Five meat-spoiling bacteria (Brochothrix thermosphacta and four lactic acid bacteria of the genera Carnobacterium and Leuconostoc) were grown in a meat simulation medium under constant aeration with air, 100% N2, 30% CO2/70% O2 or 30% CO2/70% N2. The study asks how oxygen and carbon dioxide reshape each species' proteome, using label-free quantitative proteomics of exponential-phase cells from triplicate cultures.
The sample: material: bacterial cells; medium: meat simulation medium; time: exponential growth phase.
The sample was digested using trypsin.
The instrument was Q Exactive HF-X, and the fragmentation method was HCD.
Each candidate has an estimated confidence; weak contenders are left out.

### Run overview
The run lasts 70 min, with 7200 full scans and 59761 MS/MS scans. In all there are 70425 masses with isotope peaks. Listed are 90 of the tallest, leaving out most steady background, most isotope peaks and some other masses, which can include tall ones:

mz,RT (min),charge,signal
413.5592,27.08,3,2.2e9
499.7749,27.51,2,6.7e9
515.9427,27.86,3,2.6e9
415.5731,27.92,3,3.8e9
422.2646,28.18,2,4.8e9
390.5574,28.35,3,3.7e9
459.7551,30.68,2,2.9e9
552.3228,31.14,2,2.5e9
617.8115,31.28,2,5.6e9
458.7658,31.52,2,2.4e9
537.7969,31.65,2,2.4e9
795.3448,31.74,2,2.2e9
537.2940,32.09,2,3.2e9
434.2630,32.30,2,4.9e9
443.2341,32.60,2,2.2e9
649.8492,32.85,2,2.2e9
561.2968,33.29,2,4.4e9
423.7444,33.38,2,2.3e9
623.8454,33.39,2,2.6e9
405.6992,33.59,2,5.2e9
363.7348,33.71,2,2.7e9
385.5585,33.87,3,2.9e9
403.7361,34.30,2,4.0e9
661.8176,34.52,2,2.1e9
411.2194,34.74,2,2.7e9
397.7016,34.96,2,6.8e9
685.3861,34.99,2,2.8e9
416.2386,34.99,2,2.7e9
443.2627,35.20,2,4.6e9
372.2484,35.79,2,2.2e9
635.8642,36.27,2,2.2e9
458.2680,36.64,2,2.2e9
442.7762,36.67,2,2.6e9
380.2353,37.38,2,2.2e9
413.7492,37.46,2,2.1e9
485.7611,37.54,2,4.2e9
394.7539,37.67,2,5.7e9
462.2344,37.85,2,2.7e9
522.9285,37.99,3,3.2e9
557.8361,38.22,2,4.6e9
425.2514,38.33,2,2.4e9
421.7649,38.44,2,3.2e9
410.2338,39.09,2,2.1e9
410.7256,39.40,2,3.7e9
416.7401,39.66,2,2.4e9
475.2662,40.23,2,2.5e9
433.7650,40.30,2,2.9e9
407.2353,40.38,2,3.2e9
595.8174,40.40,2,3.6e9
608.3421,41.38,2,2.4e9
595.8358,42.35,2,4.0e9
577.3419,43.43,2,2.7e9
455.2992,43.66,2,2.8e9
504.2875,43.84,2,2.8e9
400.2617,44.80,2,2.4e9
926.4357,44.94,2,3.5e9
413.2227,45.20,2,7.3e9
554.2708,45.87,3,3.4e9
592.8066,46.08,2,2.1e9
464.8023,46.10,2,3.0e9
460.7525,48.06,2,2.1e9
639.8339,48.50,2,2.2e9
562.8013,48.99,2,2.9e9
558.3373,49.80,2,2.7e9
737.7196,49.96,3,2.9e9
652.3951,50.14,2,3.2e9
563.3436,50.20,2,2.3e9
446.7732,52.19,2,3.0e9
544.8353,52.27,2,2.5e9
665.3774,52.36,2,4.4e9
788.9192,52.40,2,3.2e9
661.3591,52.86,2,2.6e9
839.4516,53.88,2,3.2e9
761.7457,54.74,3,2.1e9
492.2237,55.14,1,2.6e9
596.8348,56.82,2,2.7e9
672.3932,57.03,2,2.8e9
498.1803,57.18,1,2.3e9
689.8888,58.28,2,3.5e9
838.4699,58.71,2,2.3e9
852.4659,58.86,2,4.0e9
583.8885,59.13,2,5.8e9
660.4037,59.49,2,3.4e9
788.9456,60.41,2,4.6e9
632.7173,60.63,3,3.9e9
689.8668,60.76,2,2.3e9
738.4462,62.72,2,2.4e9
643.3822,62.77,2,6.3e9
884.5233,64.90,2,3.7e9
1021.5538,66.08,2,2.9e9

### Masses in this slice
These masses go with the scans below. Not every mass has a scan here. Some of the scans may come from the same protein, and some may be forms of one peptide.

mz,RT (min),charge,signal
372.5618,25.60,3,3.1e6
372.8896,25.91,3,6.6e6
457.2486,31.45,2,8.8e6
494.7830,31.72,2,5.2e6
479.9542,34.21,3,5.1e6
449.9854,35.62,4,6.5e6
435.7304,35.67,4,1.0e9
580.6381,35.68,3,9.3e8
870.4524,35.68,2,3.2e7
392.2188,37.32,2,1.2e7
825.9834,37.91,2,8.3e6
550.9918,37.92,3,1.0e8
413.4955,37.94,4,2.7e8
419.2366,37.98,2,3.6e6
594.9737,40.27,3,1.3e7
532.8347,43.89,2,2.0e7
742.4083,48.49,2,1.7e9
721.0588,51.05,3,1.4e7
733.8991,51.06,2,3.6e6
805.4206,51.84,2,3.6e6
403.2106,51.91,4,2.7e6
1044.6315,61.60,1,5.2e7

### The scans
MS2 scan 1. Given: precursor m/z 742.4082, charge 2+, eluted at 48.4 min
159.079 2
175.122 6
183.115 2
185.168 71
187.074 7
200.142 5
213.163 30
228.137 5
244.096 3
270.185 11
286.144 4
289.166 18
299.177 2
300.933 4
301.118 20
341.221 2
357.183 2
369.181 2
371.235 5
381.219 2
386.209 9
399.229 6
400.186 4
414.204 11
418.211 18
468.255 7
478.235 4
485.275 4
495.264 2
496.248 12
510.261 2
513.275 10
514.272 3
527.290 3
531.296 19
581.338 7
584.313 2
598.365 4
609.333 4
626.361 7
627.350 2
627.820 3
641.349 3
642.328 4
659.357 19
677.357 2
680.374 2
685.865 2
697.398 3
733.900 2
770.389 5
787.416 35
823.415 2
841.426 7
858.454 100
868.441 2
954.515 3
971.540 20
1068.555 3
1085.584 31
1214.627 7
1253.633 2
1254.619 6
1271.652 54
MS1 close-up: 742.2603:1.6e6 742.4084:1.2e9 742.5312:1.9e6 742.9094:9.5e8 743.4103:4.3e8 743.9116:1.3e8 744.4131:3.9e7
Peak labels: [(175.122, "y1 +R"), (289.166, "y2 +N"), (418.211, "y3 +E"), (531.296, "y4 +L"), (659.357, "y5 +Q"), (787.416, "y6 +Q"), (858.454, "y7 +A"), (971.540, "y8 +I"), (1085.584, "y9 +N"), (1214.627, "y10 +E"), (1271.652, "y11 +G"), (685.865, "y12^2+ +V"), (213.163, "b2 +LV"), (270.185, "b3 +G"), (399.229, "b4 +E"), (513.275, "b5 +N"), (626.361, "b6 +I"), (697.398, "b7 +A"), (514.272, "y4-NH3"), (641.349, "y5-H2O"), (642.328, "y5-NH3"), (770.389, "y6-NH3"), (841.426, "y7-NH3"), (954.515, "y8-NH3"), (1068.555, "y9-NH3"), (1253.633, "y11-H2O"), (1254.619, "y11-NH3"), (627.820, "y11-NH3^2+"), (677.357, "y12-NH3^2+"), (381.219, "b4-H2O"), (495.264, "b5-H2O"), (496.248, "b5-NH3"), (609.333, "b6-NH3"), (680.374, "b7-NH3"), (185.168, "a2"), (371.235, "a4"), (485.275, "a5"), (598.365, "a6"), (733.900, "precursor-NH3^2+"), (159.079, "int. GE-CO"), (187.074, "int. GE"), (200.142, "int. NI-CO"), (228.137, "int. NI"), (244.096, "int. EN"), (286.144, "int. VGE"), (299.177, "int. NIA"), (301.118, "int. GEN"), (357.183, "int. ENI"), (400.186, "int. VGEN"), (414.204, "int. GENI")]
Best match: LVGENIAQQLENR (99%)
From: Small ribosomal subunit protein uS3 (rpsC, A0A1D2KUI7)

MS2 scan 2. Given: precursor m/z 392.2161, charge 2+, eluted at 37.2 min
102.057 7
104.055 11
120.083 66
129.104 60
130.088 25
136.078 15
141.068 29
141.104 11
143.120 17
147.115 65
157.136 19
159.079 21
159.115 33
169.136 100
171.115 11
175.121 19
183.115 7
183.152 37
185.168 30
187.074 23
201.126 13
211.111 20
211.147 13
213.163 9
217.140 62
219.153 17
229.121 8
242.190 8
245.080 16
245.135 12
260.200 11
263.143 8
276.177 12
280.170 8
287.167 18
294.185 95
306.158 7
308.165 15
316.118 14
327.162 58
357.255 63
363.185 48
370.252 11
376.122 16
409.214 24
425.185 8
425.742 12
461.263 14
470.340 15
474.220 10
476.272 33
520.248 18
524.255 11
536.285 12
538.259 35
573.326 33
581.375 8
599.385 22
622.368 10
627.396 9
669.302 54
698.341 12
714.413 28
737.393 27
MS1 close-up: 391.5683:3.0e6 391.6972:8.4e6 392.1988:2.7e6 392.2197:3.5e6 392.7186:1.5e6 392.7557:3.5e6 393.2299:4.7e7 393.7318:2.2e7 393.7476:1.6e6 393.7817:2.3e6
Peak labels: [(175.121, "y1 +R"), (363.185, "y3 +GM"), (476.272, "y4 +I"), (573.326, "y5 +P"), (287.167, "y5^2+"), (211.111, "b2 +IN[-17.0265]"), (308.165, "b3 +P"), (327.162, "y6-NH3^2+"), (183.115, "a2"), (280.170, "a3"), (104.055, "imm. M")]
Best match: IN[-17.0265]PIGMR (65%)
From: Small ribosomal subunit protein uS3 (rpsC, A0A1D2KUI7), if the peptide is right

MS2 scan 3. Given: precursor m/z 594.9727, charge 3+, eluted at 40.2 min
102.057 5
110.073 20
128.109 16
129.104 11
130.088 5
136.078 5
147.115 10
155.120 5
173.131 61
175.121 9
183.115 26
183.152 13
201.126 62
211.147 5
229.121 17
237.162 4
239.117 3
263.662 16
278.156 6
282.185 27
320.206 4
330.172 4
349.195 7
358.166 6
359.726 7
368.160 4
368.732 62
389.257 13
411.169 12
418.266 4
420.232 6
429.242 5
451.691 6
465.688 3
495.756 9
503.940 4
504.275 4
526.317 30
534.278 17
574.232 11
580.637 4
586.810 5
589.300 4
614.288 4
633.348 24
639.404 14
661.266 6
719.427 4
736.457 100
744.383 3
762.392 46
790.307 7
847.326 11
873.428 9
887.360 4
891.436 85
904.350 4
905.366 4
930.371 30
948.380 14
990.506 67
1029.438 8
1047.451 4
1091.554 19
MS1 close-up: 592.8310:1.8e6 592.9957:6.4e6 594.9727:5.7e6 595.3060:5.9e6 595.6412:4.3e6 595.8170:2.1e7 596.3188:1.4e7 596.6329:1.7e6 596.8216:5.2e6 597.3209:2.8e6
Peak labels: [(175.121, "y1 +R"), (389.257, "y3 +TL"), (526.317, "y4 +H"), (263.662, "y4^2+"), (639.404, "y5 +L"), (320.206, "y5^2+"), (736.457, "y6 +P"), (368.732, "y6^2+"), (418.266, "y7^2+ +V"), (503.940, "y13^3+"), (411.169, "b3 +[+43.0058]-TEH"), (574.232, "b4 +Y"), (661.266, "b5 +S"), (790.307, "b6 +E"), (847.326, "b7 +G"), (948.380, "b8 +T"), (1047.451, "b9 +V"), (719.427, "y6-NH3"), (359.726, "y6-H2O^2+"), (930.371, "b8-H2O"), (465.688, "b8-H2O^2+"), (1029.438, "b9-H2O"), (589.300, "precursor-NH3^3+"), (102.057, "imm. E"), (110.073, "imm. H"), (136.078, "imm. Y"), (504.275, "y13^3+ iso1")]
Best match: [+43.0058]-TEHYSEGTVPLHTLR (70%)
From: Small ribosomal subunit protein uS3 (rpsC, A0A1D2KUI7), if the peptide is right

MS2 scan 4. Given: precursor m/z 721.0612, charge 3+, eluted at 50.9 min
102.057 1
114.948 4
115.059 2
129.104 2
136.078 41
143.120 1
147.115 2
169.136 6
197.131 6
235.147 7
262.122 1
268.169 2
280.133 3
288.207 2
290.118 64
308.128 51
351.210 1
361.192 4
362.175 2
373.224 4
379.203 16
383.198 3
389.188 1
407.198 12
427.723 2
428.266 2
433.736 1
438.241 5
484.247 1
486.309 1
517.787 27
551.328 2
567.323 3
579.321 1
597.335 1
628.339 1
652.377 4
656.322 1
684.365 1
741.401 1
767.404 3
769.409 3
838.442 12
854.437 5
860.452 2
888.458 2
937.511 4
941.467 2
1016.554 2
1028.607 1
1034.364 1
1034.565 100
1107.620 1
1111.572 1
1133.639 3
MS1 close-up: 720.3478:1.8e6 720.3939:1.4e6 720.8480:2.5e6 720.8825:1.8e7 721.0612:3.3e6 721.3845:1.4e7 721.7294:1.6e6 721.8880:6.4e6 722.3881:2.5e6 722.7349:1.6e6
Peak labels: [(147.115, "y1 +K"), (628.339, "y6"), (854.437, "y8 +PE"), (427.723, "y8^2+"), (941.467, "y9 +S"), (1111.572, "y11 +GL"), (656.322, "b5"), (769.409, "b6 +L"), (433.736, "b7^2+ +P"), (1107.620, "b10 +IAG"), (129.104, "y1-H2O"), (102.057, "imm. E"), (136.078, "imm. Y")]
Best match: YHLNQLPIAGLSPEAEPSPK (90%)
From: Zinc ABC transporter substrate-binding protein (CNY62_05500, A0A1D2LNC8)
Probable second peptide in the scan: GSYVPVADTISGFK (2+, m/z 720.88): b3 308.128, y3 351.210, b4 407.198, y4 438.241, y5 551.328, y6 652.377, y7 767.404, y8 838.442, y9 937.511, y10 1034.565, y11 1133.639

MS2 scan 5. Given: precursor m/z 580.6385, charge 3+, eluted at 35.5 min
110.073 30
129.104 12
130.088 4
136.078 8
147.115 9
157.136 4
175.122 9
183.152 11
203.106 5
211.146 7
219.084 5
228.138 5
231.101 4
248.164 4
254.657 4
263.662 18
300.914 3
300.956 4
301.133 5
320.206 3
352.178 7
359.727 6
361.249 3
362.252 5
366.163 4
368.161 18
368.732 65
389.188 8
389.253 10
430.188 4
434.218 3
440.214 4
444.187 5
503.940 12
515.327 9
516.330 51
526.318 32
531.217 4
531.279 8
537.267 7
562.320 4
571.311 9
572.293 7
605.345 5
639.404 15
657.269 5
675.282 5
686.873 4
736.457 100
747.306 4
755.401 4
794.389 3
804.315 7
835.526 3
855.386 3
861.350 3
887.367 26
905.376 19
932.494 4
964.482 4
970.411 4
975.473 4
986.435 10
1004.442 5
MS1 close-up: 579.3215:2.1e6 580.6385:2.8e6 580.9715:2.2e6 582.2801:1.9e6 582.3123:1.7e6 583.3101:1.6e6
Peak labels: [(175.122, "y1 +R"), (389.253, "y3 +TL"), (526.318, "y4 +H"), (263.662, "y4^2+"), (639.404, "y5 +L"), (320.206, "y5^2+"), (736.457, "y6 +P"), (368.732, "y6^2+"), (835.526, "y7 +V"), (605.345, "y11^2+"), (686.873, "y12^2+ +Y"), (755.401, "y13^2+ +H"), (503.940, "y13^3+"), (231.101, "b2 +TE"), (368.161, "b3 +H"), (747.306, "b6 +YSE"), (905.376, "b8 +GT"), (1004.442, "b9 +V"), (254.657, "y4-H2O^2+"), (359.727, "y6-H2O^2+"), (887.367, "b8-H2O"), (444.187, "b8-H2O^2+"), (986.435, "b9-H2O"), (203.106, "a2"), (183.152, "int. PL-CO"), (211.146, "int. PL"), (301.133, "int. HY"), (110.073, "imm. H"), (136.078, "imm. Y")]
Best match: TEHYSEGTVPLHTLR (99%)
From: Small ribosomal subunit protein uS3 (rpsC, A0A1D2KUI7)

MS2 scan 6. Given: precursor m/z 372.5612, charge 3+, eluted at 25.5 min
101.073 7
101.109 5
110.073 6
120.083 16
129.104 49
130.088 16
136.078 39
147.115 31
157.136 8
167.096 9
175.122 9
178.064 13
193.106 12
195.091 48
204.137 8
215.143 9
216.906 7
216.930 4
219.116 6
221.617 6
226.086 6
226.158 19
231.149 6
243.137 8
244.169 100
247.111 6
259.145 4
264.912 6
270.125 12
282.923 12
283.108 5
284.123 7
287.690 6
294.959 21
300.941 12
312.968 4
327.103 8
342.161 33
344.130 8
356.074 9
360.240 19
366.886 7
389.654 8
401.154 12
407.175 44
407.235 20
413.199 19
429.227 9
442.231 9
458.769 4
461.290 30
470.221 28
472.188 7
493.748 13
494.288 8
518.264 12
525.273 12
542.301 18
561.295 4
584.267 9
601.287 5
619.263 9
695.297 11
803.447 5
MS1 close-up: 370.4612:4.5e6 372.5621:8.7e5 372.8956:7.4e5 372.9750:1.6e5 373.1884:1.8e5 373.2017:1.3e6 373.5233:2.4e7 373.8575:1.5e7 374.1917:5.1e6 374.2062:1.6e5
Peak labels: [(175.122, "y1 +R"), (360.240, "y3 +GK"), (461.290, "y4 +T"), (231.149, "y4^2+"), (287.690, "y5^2+ +L"), (803.447, "y7 +ND"), (458.769, "y8^2+ +L"), (494.288, "y9^2+ +A"), (542.301, "b5"), (407.235, "b8^2+ +LTG"), (525.273, "b5-NH3"), (101.109, "a1"), (366.886, "precursor-NH3^3+")]
Best match: KALNDLTGKR (99%)
From: Small ribosomal subunit protein uS3 (rpsC, A0A1D2KUI7)
Probable second peptide in the scan: GHFAGNQYPK (3+, m/z 373.52): y1 147.115, b2 195.091, y2 244.169, b3 342.161, b4 413.199, b5 470.221, b6 584.267

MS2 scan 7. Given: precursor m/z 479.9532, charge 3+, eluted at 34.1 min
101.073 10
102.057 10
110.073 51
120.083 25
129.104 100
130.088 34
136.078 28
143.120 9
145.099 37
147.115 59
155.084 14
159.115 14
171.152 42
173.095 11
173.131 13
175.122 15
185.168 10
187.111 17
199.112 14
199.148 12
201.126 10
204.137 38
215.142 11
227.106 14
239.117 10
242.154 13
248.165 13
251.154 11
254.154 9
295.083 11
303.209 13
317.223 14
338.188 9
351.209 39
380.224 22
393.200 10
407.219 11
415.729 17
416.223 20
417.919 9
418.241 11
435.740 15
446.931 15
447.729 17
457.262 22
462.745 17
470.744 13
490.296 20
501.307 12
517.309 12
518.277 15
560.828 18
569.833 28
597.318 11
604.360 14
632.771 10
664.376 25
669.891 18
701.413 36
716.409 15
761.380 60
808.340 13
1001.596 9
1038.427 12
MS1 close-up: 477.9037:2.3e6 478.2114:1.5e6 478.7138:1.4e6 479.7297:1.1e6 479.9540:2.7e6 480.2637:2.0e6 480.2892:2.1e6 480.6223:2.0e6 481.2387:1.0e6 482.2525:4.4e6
Peak labels: [(147.115, "y1 +K"), (204.137, "y2 +G"), (317.223, "y3 +I"), (159.115, "y3^2+"), (604.360, "y6 +GMV"), (701.413, "y7 +P"), (351.209, "y7^2+"), (1001.596, "y10 +TAK"), (569.833, "y11^2+ +H"), (380.224, "y11^3+"), (417.919, "y12^3+ +I"), (669.891, "y13^2+ +S"), (446.931, "y13^3+"), (187.111, "b2 +VS"), (129.104, "y1-H2O"), (130.088, "y1-NH3"), (560.828, "y11-H2O^2+"), (338.188, "int. SIH"), (110.073, "imm. H")]
Best match: VSIHTAKPGMVIGK (99%)
From: Small ribosomal subunit protein uS3 (rpsC, A0A1D2KUI7)

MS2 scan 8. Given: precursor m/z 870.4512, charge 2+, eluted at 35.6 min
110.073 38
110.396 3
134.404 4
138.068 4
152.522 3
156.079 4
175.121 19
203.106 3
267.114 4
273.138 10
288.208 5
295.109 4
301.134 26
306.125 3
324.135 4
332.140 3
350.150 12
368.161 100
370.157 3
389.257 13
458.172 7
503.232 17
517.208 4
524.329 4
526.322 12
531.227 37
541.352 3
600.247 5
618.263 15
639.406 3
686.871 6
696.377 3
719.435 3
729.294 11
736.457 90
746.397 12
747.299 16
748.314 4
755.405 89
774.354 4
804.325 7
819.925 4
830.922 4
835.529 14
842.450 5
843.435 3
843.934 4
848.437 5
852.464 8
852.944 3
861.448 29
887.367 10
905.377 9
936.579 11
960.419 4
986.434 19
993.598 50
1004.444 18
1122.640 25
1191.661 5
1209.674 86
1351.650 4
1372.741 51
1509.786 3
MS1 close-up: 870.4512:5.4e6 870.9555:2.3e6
Same neutral mass as scan 5, in a different charge state and at about the same time. Recurring here: that scan's y1, y3, y4, y5, y6, y7, y12^2+ and y13^2+.
Peak labels: [(175.121, "y1 +R"), (288.208, "y2 +L"), (389.257, "y3 +T"), (526.322, "y4 +H"), (639.406, "y5 +L"), (736.457, "y6 +P"), (835.529, "y7 +V"), (936.579, "y8 +T"), (993.598, "y9 +G"), (1122.640, "y10 +E"), (1209.674, "y11 +S"), (1372.741, "y12 +Y"), (686.871, "y12^2+"), (1509.786, "y13 +H"), (755.405, "y13^2+"), (819.925, "y14^2+ +E"), (368.161, "b3 +TEH"), (531.227, "b4 +Y"), (618.263, "b5 +S"), (747.299, "b6 +E"), (804.325, "b7 +G"), (905.377, "b8 +T"), (1004.444, "b9 +V"), (1351.650, "b12 +PLH"), (719.435, "y6-NH3"), (1191.661, "y11-H2O"), (746.397, "y13-H2O^2+"), (350.150, "b3-H2O"), (600.247, "b5-H2O"), (729.294, "b6-H2O"), (887.367, "b8-H2O"), (986.434, "b9-H2O"), (203.106, "a2"), (503.232, "a4"), (861.448, "precursor-H2O^2+"), (267.114, "int. EH"), (273.138, "int. HY-CO"), (301.134, "int. HY"), (517.208, "int. EHYS"), (110.073, "imm. H")]
Best match: TEHYSEGTVPLHTLR (99%)
From: Small ribosomal subunit protein uS3 (rpsC, A0A1D2KUI7)

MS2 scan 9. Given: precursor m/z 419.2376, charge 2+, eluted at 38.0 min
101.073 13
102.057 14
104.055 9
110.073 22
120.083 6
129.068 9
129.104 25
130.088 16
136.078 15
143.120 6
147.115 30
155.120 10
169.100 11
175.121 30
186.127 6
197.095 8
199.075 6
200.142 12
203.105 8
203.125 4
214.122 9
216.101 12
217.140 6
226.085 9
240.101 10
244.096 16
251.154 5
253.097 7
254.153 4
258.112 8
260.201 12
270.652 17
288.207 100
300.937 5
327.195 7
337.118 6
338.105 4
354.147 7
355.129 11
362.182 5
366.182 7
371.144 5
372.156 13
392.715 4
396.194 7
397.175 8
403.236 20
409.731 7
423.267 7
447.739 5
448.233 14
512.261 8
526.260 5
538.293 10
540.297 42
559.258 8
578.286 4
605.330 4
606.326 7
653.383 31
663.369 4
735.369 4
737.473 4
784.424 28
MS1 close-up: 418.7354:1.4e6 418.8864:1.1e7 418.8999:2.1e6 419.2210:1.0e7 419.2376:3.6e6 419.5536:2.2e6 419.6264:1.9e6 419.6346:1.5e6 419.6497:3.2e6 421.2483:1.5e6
Peak labels: [(147.115, "y1 +K"), (260.201, "y2 +I"), (423.267, "y3 +Y"), (538.293, "y4 +D"), (130.088, "y1-NH3"), (396.194, "b4-H2O"), (397.175, "b4-NH3"), (559.258, "b5-H2O"), (101.073, "a1"), (409.731, "precursor-H2O^2+"), (136.078, "imm. Y")]
Best match: QGLDYIK as its M+1 isotope (95%)
From: Zinc ABC transporter substrate-binding protein (CNY62_05500, A0A1D2LNC8)

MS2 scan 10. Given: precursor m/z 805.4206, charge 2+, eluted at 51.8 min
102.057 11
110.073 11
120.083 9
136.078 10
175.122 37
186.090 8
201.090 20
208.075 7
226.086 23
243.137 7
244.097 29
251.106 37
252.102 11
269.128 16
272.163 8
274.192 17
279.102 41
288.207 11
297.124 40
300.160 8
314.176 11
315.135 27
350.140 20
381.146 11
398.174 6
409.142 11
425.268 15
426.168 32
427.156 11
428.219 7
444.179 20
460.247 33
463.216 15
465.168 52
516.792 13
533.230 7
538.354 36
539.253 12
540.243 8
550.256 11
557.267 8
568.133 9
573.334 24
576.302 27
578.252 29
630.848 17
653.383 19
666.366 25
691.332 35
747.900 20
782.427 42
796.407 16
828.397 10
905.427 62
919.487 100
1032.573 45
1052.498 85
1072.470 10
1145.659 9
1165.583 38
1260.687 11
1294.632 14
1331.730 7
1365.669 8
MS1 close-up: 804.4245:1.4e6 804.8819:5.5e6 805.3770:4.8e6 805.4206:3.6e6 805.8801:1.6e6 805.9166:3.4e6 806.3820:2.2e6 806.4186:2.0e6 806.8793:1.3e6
Peak labels: [(175.122, "y1 +R"), (288.207, "y2 +I"), (425.268, "y3 +H"), (538.354, "y4 +L"), (653.383, "y5 +D"), (782.427, "y6 +E"), (919.487, "y7 +H"), (460.247, "y7^2+"), (1032.573, "y8 +L"), (516.792, "y8^2+"), (1145.659, "y9 +L"), (573.334, "y9^2+"), (1260.687, "y10 +D"), (630.848, "y10^2+"), (1331.730, "y11 +A"), (666.366, "y11^2+"), (747.900, "y12^2+ +Y"), (279.102, "b2 +DY"), (350.140, "b3 +A"), (465.168, "b4 +D"), (578.252, "b5 +L"), (828.397, "b7 +LH"), (1072.470, "b9 +ED"), (251.106, "a2"), (550.256, "a5"), (796.407, "precursor-H2O^2+"), (300.160, "int. ADL"), (102.057, "imm. E"), (110.073, "imm. H"), (136.078, "imm. Y")]
Best match: DYADLLHEDLHIR (90%)
From: Small ribosomal subunit protein uS3 (rpsC, A0A1D2KUI7)
Probable second peptide in the scan: ENAELFVDDLC[+57.0215]QR (2+, m/z 804.88): b2 244.097, b3 315.135, b4 444.179, y3 463.216, b5 557.267, y4 576.302, y5 691.332, y7 905.427, y8 1052.498, y9 1165.583, y10 1294.632, y11 1365.669

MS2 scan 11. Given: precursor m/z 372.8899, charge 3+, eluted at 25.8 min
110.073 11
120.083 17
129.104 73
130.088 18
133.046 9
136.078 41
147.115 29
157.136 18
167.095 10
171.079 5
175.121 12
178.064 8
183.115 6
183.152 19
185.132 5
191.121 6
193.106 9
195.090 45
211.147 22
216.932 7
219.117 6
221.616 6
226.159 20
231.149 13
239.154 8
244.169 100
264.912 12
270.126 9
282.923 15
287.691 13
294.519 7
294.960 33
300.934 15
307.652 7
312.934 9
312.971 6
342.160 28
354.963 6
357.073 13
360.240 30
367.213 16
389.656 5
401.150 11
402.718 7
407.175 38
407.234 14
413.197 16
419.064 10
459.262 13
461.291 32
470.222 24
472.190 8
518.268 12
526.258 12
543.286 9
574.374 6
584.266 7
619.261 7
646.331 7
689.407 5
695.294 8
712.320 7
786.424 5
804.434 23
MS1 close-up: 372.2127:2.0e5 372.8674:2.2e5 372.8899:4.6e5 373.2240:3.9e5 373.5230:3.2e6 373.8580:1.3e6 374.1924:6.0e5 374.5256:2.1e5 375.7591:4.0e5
Against scan 6, the neutral mass is about 0.99 Da heavier. Recurring here: scan 6's y1, y3, y4, y4^2+ and y5^2+. Shifted by that mass, divided by the ion's charge: scan 6's b5 to 543.286, y7 to 804.434, y8^2+ to 459.262.
Peak labels: [(175.121, "y1 +R"), (360.240, "y3 +GK"), (461.291, "y4 +T"), (231.149, "y4^2+"), (574.374, "y5 +L"), (287.691, "y5^2+"), (689.407, "y6 +D"), (804.434, "y7 +N[+0.9840]"), (402.718, "y7^2+"), (459.262, "y8^2+ +L"), (543.286, "b5"), (786.424, "y7-H2O"), (183.115, "b2-NH3"), (526.258, "b5-NH3"), (367.213, "precursor-NH3^3+")]
Best match: KALN[+0.9840]DLTGKR (99%)
From: Small ribosomal subunit protein uS3 (rpsC, A0A1D2KUI7)

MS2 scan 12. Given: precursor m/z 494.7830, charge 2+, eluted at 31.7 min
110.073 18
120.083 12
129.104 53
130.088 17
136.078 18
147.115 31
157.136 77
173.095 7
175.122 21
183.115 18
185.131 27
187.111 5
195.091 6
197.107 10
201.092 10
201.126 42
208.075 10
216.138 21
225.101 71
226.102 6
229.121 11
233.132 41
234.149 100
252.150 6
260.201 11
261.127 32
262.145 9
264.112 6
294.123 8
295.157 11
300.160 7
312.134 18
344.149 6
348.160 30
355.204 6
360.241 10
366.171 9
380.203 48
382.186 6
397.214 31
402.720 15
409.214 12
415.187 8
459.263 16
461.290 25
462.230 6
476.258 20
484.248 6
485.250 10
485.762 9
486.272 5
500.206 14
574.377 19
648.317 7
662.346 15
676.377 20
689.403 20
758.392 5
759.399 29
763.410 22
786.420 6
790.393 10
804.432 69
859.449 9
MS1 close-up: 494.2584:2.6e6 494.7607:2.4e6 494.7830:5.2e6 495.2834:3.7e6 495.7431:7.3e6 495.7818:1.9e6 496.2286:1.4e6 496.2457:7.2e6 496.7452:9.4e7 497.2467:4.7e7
Relative to scan 11, the neutral mass is about 128.10 Da lighter. Shared peaks include that scan's y1, y3, y4, y5, y6, y7, y7^2+ and y8^2+. Moved by the same mass: that scan's b5 to 415.187 (b4 here).
Peak labels: [(175.122, "y1 +R"), (360.241, "y3 +GK"), (461.290, "y4 +T"), (574.377, "y5 +L"), (689.403, "y6 +D"), (804.432, "y7 +N[+0.9840]"), (402.720, "y7^2+"), (459.263, "y8^2+ +L"), (185.131, "b2 +AL"), (300.160, "b3 +N[+0.9840]"), (415.187, "b4 +D"), (786.420, "y7-H2O"), (157.136, "a2"), (486.272, "precursor-NH3^2+"), (344.149, "int. LN[+0.9840]D")]
Best match: ALN[+0.9840]DLTGKR (99%)
From: Small ribosomal subunit protein uS3 (rpsC, A0A1D2KUI7)

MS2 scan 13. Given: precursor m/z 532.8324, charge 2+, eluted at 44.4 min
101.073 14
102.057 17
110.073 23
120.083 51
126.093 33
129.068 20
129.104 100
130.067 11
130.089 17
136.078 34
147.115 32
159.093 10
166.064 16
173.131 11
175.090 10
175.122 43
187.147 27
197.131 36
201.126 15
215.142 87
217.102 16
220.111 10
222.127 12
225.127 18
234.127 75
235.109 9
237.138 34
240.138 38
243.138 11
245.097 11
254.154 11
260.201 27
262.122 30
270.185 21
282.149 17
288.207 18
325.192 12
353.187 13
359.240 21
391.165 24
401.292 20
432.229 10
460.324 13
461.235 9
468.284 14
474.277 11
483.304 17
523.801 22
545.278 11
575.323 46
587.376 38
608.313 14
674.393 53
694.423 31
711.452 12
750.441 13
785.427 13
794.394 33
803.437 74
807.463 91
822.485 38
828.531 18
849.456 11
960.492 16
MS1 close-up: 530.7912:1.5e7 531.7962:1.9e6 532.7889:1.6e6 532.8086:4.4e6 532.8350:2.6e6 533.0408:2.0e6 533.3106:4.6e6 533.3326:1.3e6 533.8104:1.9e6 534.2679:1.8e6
Peak labels: [(147.115, "y1 +K"), (260.201, "y2 +I"), (828.531, "y7"), (237.138, "b2 +VH"), (130.089, "y1-NH3"), (110.073, "imm. H")]
Best match: VHINIVEIK (90%)
From: Small ribosomal subunit protein uS3 (rpsC, A0A1D2KUI7)

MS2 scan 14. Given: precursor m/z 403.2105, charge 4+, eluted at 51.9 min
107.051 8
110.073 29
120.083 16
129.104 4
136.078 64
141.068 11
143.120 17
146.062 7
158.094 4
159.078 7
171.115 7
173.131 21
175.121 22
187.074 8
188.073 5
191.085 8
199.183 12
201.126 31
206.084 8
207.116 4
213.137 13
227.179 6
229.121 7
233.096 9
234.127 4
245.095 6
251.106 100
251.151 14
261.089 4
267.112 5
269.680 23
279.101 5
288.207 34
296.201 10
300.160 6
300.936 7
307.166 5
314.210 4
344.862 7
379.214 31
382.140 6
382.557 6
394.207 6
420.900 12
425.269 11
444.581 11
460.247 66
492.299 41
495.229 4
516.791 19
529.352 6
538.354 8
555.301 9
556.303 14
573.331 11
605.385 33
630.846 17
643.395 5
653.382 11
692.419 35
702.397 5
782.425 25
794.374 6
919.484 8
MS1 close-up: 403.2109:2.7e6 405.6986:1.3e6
The same neutral mass as scan 10, in a different charge state and at about the same time. Recurring here: that scan's y4, y5, y6, y7, y7^2+, y8^2+, y9^2+ and y10^2+.
Peak labels: [(175.121, "y1 +R"), (288.207, "y2 +I"), (425.269, "y3 +H"), (213.137, "y3^2+"), (538.354, "y4 +L"), (269.680, "y4^2+"), (653.382, "y5 +D"), (782.425, "y6 +E"), (919.484, "y7 +H"), (460.247, "y7^2+"), (307.166, "y7^3+"), (516.791, "y8^2+ +L"), (344.862, "y8^3+"), (573.331, "y9^2+ +L"), (382.557, "y9^3+"), (630.846, "y10^2+ +D"), (420.900, "y10^3+"), (444.581, "y11^3+ +A"), (279.101, "b2 +DY"), (158.094, "y1-NH3"), (261.089, "b2-H2O"), (251.106, "a2"), (159.078, "int. AD-CO"), (187.074, "int. AD"), (199.183, "int. LL-CO"), (227.179, "int. LL"), (229.121, "int. DL"), (267.112, "int. HE"), (300.160, "int. ADL"), (382.140, "int. HED"), (495.229, "int. LHED"), (110.073, "imm. H"), (136.078, "imm. Y")]
Best match: DYADLLHEDLHIR (99%)
From: Small ribosomal subunit protein uS3 (rpsC, A0A1D2KUI7)
Probable second peptide in the scan: LSIIFGR (2+, m/z 403.26): b2 201.126, b3 314.210, y3 379.214, y4 492.299, y5 605.385, y6 692.419

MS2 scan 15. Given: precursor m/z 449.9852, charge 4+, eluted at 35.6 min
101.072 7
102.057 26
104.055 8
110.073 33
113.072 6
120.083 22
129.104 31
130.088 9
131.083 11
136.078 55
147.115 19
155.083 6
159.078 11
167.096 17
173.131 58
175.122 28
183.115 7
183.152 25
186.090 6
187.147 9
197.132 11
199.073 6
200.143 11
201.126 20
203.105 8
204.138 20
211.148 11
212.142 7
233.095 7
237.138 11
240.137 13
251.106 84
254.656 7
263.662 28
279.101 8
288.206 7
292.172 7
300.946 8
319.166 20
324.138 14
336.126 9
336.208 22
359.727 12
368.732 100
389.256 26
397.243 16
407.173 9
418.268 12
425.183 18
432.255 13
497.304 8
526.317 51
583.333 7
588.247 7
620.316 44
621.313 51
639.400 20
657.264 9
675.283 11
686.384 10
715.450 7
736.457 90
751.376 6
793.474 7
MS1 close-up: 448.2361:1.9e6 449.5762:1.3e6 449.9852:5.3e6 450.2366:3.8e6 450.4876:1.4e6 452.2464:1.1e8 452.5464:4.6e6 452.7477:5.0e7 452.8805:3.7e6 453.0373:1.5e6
Relative to scan 5, the neutral mass is about 57.02 Da heavier. Shared peaks include that scan's y1, y3, y4, y4^2+, y5, y6 and y6^2+. Moved by the same mass: that scan's b3 to 425.183.
Peak labels: [(175.122, "y1 +R"), (288.206, "y2 +L"), (389.256, "y3 +T"), (526.317, "y4 +H"), (263.662, "y4^2+"), (639.400, "y5 +L"), (736.457, "y6 +P"), (368.732, "y6^2+"), (418.268, "y7^2+ +V"), (497.304, "y9^2+ +GT"), (159.078, "b1 +[+57.0215]-T"), (425.183, "b3 +EH"), (588.247, "b4 +Y"), (675.283, "b5 +S"), (254.656, "y4-H2O^2+"), (359.727, "y6-H2O^2+"), (407.173, "b3-H2O"), (657.264, "b5-H2O"), (131.083, "a1"), (173.131, "int. TV-CO"), (183.115, "int. TV-H2O"), (183.152, "int. PL-CO"), (197.132, "int. VP"), (201.126, "int. TV"), (211.148, "int. PL"), (233.095, "int. YS-H2O"), (251.106, "int. YS"), (102.057, "imm. E"), (110.073, "imm. H"), (136.078, "imm. Y")]
Best match: [+57.0215]-TEHYSEGTVPLHTLR (60%); alternatively TEH[+57.0215]YSEGTVPLHTLR (15%)
From: Small ribosomal subunit protein uS3 (rpsC, A0A1D2KUI7), if the peptide is right

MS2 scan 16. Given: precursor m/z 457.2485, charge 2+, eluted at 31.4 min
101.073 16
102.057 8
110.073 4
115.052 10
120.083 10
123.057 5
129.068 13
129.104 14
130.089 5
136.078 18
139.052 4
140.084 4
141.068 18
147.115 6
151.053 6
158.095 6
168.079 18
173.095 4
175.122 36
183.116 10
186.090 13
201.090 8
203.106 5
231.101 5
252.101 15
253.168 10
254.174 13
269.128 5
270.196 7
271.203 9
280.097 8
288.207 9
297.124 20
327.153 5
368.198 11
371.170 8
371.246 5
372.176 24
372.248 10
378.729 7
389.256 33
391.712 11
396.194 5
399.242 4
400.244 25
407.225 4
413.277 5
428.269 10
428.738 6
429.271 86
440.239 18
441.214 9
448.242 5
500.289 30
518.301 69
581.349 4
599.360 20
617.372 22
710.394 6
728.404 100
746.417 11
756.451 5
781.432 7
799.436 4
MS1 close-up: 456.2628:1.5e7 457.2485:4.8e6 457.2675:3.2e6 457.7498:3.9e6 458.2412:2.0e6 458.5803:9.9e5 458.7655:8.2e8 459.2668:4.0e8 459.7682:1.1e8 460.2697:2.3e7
Peak labels: [(175.122, "y1 +R"), (288.207, "y2 +L"), (389.256, "y3 +T"), (518.301, "y4 +E"), (617.372, "y5 +V"), (728.404, "y6 +E[-18.0106]"), (799.436, "y7 +A"), (428.738, "y8^2+ +G"), (115.052, "b2 +GG"), (186.090, "b3 +A"), (297.124, "b4 +E[-18.0106]"), (396.194, "b5 +V"), (270.196, "y2-H2O"), (371.246, "y3-H2O"), (500.289, "y4-H2O"), (599.360, "y5-H2O"), (710.394, "y6-H2O"), (781.432, "y7-H2O"), (391.712, "y7-NH3^2+"), (168.079, "b3-H2O"), (158.095, "a3"), (269.128, "a4"), (368.198, "a5"), (448.242, "precursor-H2O^2+"), (101.073, "int. GA-CO"), (129.068, "int. GA"), (203.106, "int. ET-CO"), (231.101, "int. ET"), (102.057, "imm. E")]
Best match: GGAE[-18.0106]VETLR (90%)
From: Small ribosomal subunit protein uS3 (rpsC, A0A1D2KUI7)

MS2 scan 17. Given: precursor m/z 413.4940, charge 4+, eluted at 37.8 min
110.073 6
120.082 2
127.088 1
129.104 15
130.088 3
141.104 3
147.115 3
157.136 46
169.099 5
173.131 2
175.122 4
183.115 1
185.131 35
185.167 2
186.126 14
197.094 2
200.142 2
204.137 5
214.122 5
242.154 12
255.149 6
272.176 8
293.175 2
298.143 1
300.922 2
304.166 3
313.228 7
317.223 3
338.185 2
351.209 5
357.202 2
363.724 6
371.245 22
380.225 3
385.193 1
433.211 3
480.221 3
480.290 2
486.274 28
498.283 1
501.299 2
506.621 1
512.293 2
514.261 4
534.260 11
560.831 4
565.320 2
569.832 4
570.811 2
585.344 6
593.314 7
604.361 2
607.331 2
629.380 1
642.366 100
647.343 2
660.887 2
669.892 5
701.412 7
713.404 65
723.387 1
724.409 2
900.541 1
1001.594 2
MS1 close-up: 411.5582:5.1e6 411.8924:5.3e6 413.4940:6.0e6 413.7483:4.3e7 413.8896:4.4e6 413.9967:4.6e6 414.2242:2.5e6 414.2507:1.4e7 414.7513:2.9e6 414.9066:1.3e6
Compared with scan 7, this peptide measures about 213.11 Da heavier. The peaks in common include that scan's y3, y6, y7, y7^2+, y10, y11^2+, y11^3+ and y13^2+.
Peak labels: [(147.115, "y1 +K"), (204.137, "y2 +G"), (317.223, "y3 +I"), (604.361, "y6 +GMV"), (701.412, "y7 +P"), (351.209, "y7^2+"), (900.541, "y9 +AK"), (1001.594, "y10 +T"), (501.299, "y10^2+"), (569.832, "y11^2+ +H"), (380.225, "y11^3+"), (669.892, "y13^2+ +SI"), (214.122, "b2 +VN"), (129.104, "y1-H2O"), (130.088, "y1-NH3"), (560.831, "y11-H2O^2+"), (660.887, "y13-H2O^2+"), (197.094, "b2-NH3"), (186.126, "a2"), (110.073, "imm. H")]
Best match: VNVSIHTAKPGMVIGK (90%)
From: Small ribosomal subunit protein uS3 (rpsC, A0A1D2KUI7)
Probable second peptide in the scan: IAGVDVPR (2+, m/z 413.75): y1 175.122, b2 185.131, b3 242.154, y2 272.176, y3 371.245, y4 486.274, y5 585.344, y6 642.366, y7 713.404

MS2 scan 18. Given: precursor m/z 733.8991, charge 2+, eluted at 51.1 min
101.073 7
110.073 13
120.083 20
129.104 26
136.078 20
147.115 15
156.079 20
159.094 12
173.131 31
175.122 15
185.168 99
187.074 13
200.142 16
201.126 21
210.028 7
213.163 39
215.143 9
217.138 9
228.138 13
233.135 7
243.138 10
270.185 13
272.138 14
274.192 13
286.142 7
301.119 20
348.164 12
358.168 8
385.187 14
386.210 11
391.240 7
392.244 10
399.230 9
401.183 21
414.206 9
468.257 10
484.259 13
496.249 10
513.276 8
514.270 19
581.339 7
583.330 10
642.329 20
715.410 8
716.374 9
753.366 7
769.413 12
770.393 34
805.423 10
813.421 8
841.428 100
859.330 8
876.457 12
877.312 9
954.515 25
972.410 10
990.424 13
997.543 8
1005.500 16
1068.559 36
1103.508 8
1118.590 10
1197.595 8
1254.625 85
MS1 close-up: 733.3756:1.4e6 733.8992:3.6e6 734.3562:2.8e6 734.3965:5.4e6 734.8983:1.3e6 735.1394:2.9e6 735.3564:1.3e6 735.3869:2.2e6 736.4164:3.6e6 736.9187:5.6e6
Relative to scan 1, the neutral mass is about 17.02 Da lighter. Recurring here: scan 1's b2, b3, b4, b5 and y1. Shifted by that mass: that scan's y3 to 401.183, y4 to 514.270, y5 to 642.329, y6 to 770.393, y7 to 841.428.
Peak labels: [(175.122, "y1 +R"), (272.138, "y2 +N[-17.0265]"), (401.183, "y3 +E"), (514.270, "y4 +L"), (642.329, "y5 +Q"), (770.393, "y6 +Q"), (841.428, "y7 +A"), (954.515, "y8 +I"), (1068.559, "y9 +N"), (1197.595, "y10 +E"), (1254.625, "y11 +G"), (213.163, "b2 +LV"), (270.185, "b3 +G"), (399.230, "b4 +E"), (513.276, "b5 +N"), (753.366, "y6-NH3"), (496.249, "b5-NH3"), (185.168, "a2"), (187.074, "int. GE"), (200.142, "int. NI-CO"), (215.143, "int. LE-CO"), (228.138, "int. NI"), (243.138, "int. LE"), (286.142, "int. VGE"), (301.119, "int. GEN"), (414.206, "int. GENI"), (101.073, "imm. Q")]
Best match: LVGENIAQQLEN[-17.0265]R (75%)
From: Small ribosomal subunit protein uS3 (rpsC, A0A1D2KUI7), if the peptide is right

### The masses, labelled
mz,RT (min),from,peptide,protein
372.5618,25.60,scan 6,KALNDLTGKR,rpsC
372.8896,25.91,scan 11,KALN[+0.9840]DLTGKR,rpsC
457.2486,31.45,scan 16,GGAE[-18.0106]VETLR,rpsC
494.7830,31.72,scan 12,ALN[+0.9840]DLTGKR,rpsC
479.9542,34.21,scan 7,VSIHTAKPGMVIGK,rpsC
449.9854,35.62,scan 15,[+57.0215]-TEHYSEGTVPLHTLR (uncertain),"rpsC, if the peptide is right"
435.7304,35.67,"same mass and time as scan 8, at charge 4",TEHYSEGTVPLHTLR,rpsC
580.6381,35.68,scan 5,TEHYSEGTVPLHTLR,rpsC
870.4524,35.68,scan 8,TEHYSEGTVPLHTLR,rpsC
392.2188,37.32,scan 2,IN[-17.0265]PIGMR (uncertain),"rpsC, if the peptide is right"
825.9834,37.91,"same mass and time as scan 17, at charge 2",VNVSIHTAKPGMVIGK,rpsC
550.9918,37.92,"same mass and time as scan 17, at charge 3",VNVSIHTAKPGMVIGK,rpsC
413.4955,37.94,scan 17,VNVSIHTAKPGMVIGK,rpsC
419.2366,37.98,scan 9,QGLDYIK as its M+1 isotope,Zinc ABC transporter substrate-binding protein (A0A1D2LNC8)
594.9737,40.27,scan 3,[+43.0058]-TEHYSEGTVPLHTLR (uncertain),"rpsC, if the peptide is right"
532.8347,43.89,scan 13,VHINIVEIK,rpsC
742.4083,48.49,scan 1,LVGENIAQQLENR,rpsC
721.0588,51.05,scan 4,YHLNQLPIAGLSPEAEPSPK,Zinc ABC transporter substrate-binding protein (A0A1D2LNC8)
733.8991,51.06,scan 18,LVGENIAQQLEN[-17.0265]R (uncertain),"rpsC, if the peptide is right"
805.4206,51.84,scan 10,DYADLLHEDLHIR,rpsC
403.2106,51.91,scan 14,DYADLLHEDLHIR,rpsC
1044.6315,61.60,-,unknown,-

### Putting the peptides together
- Scans 1, 5, 6, 7, 8, 10, 11, 12, 13, 14, 16 and 17: 9 peptides of Small ribosomal subunit protein uS3 (rpsC, A0A1D2KUI7). These scans cover residues 27-39, 63-106, 114-126 and 164-178 of its 220 residues. Scans 2, 3, 15 and 18 may belong here too.
- Scans 4 and 9: 2 peptides of Zinc ABC transporter substrate-binding protein (CNY62_05500, A0A1D2LNC8). These scans cover residues 235-254 and 309-315 of its 329 residues.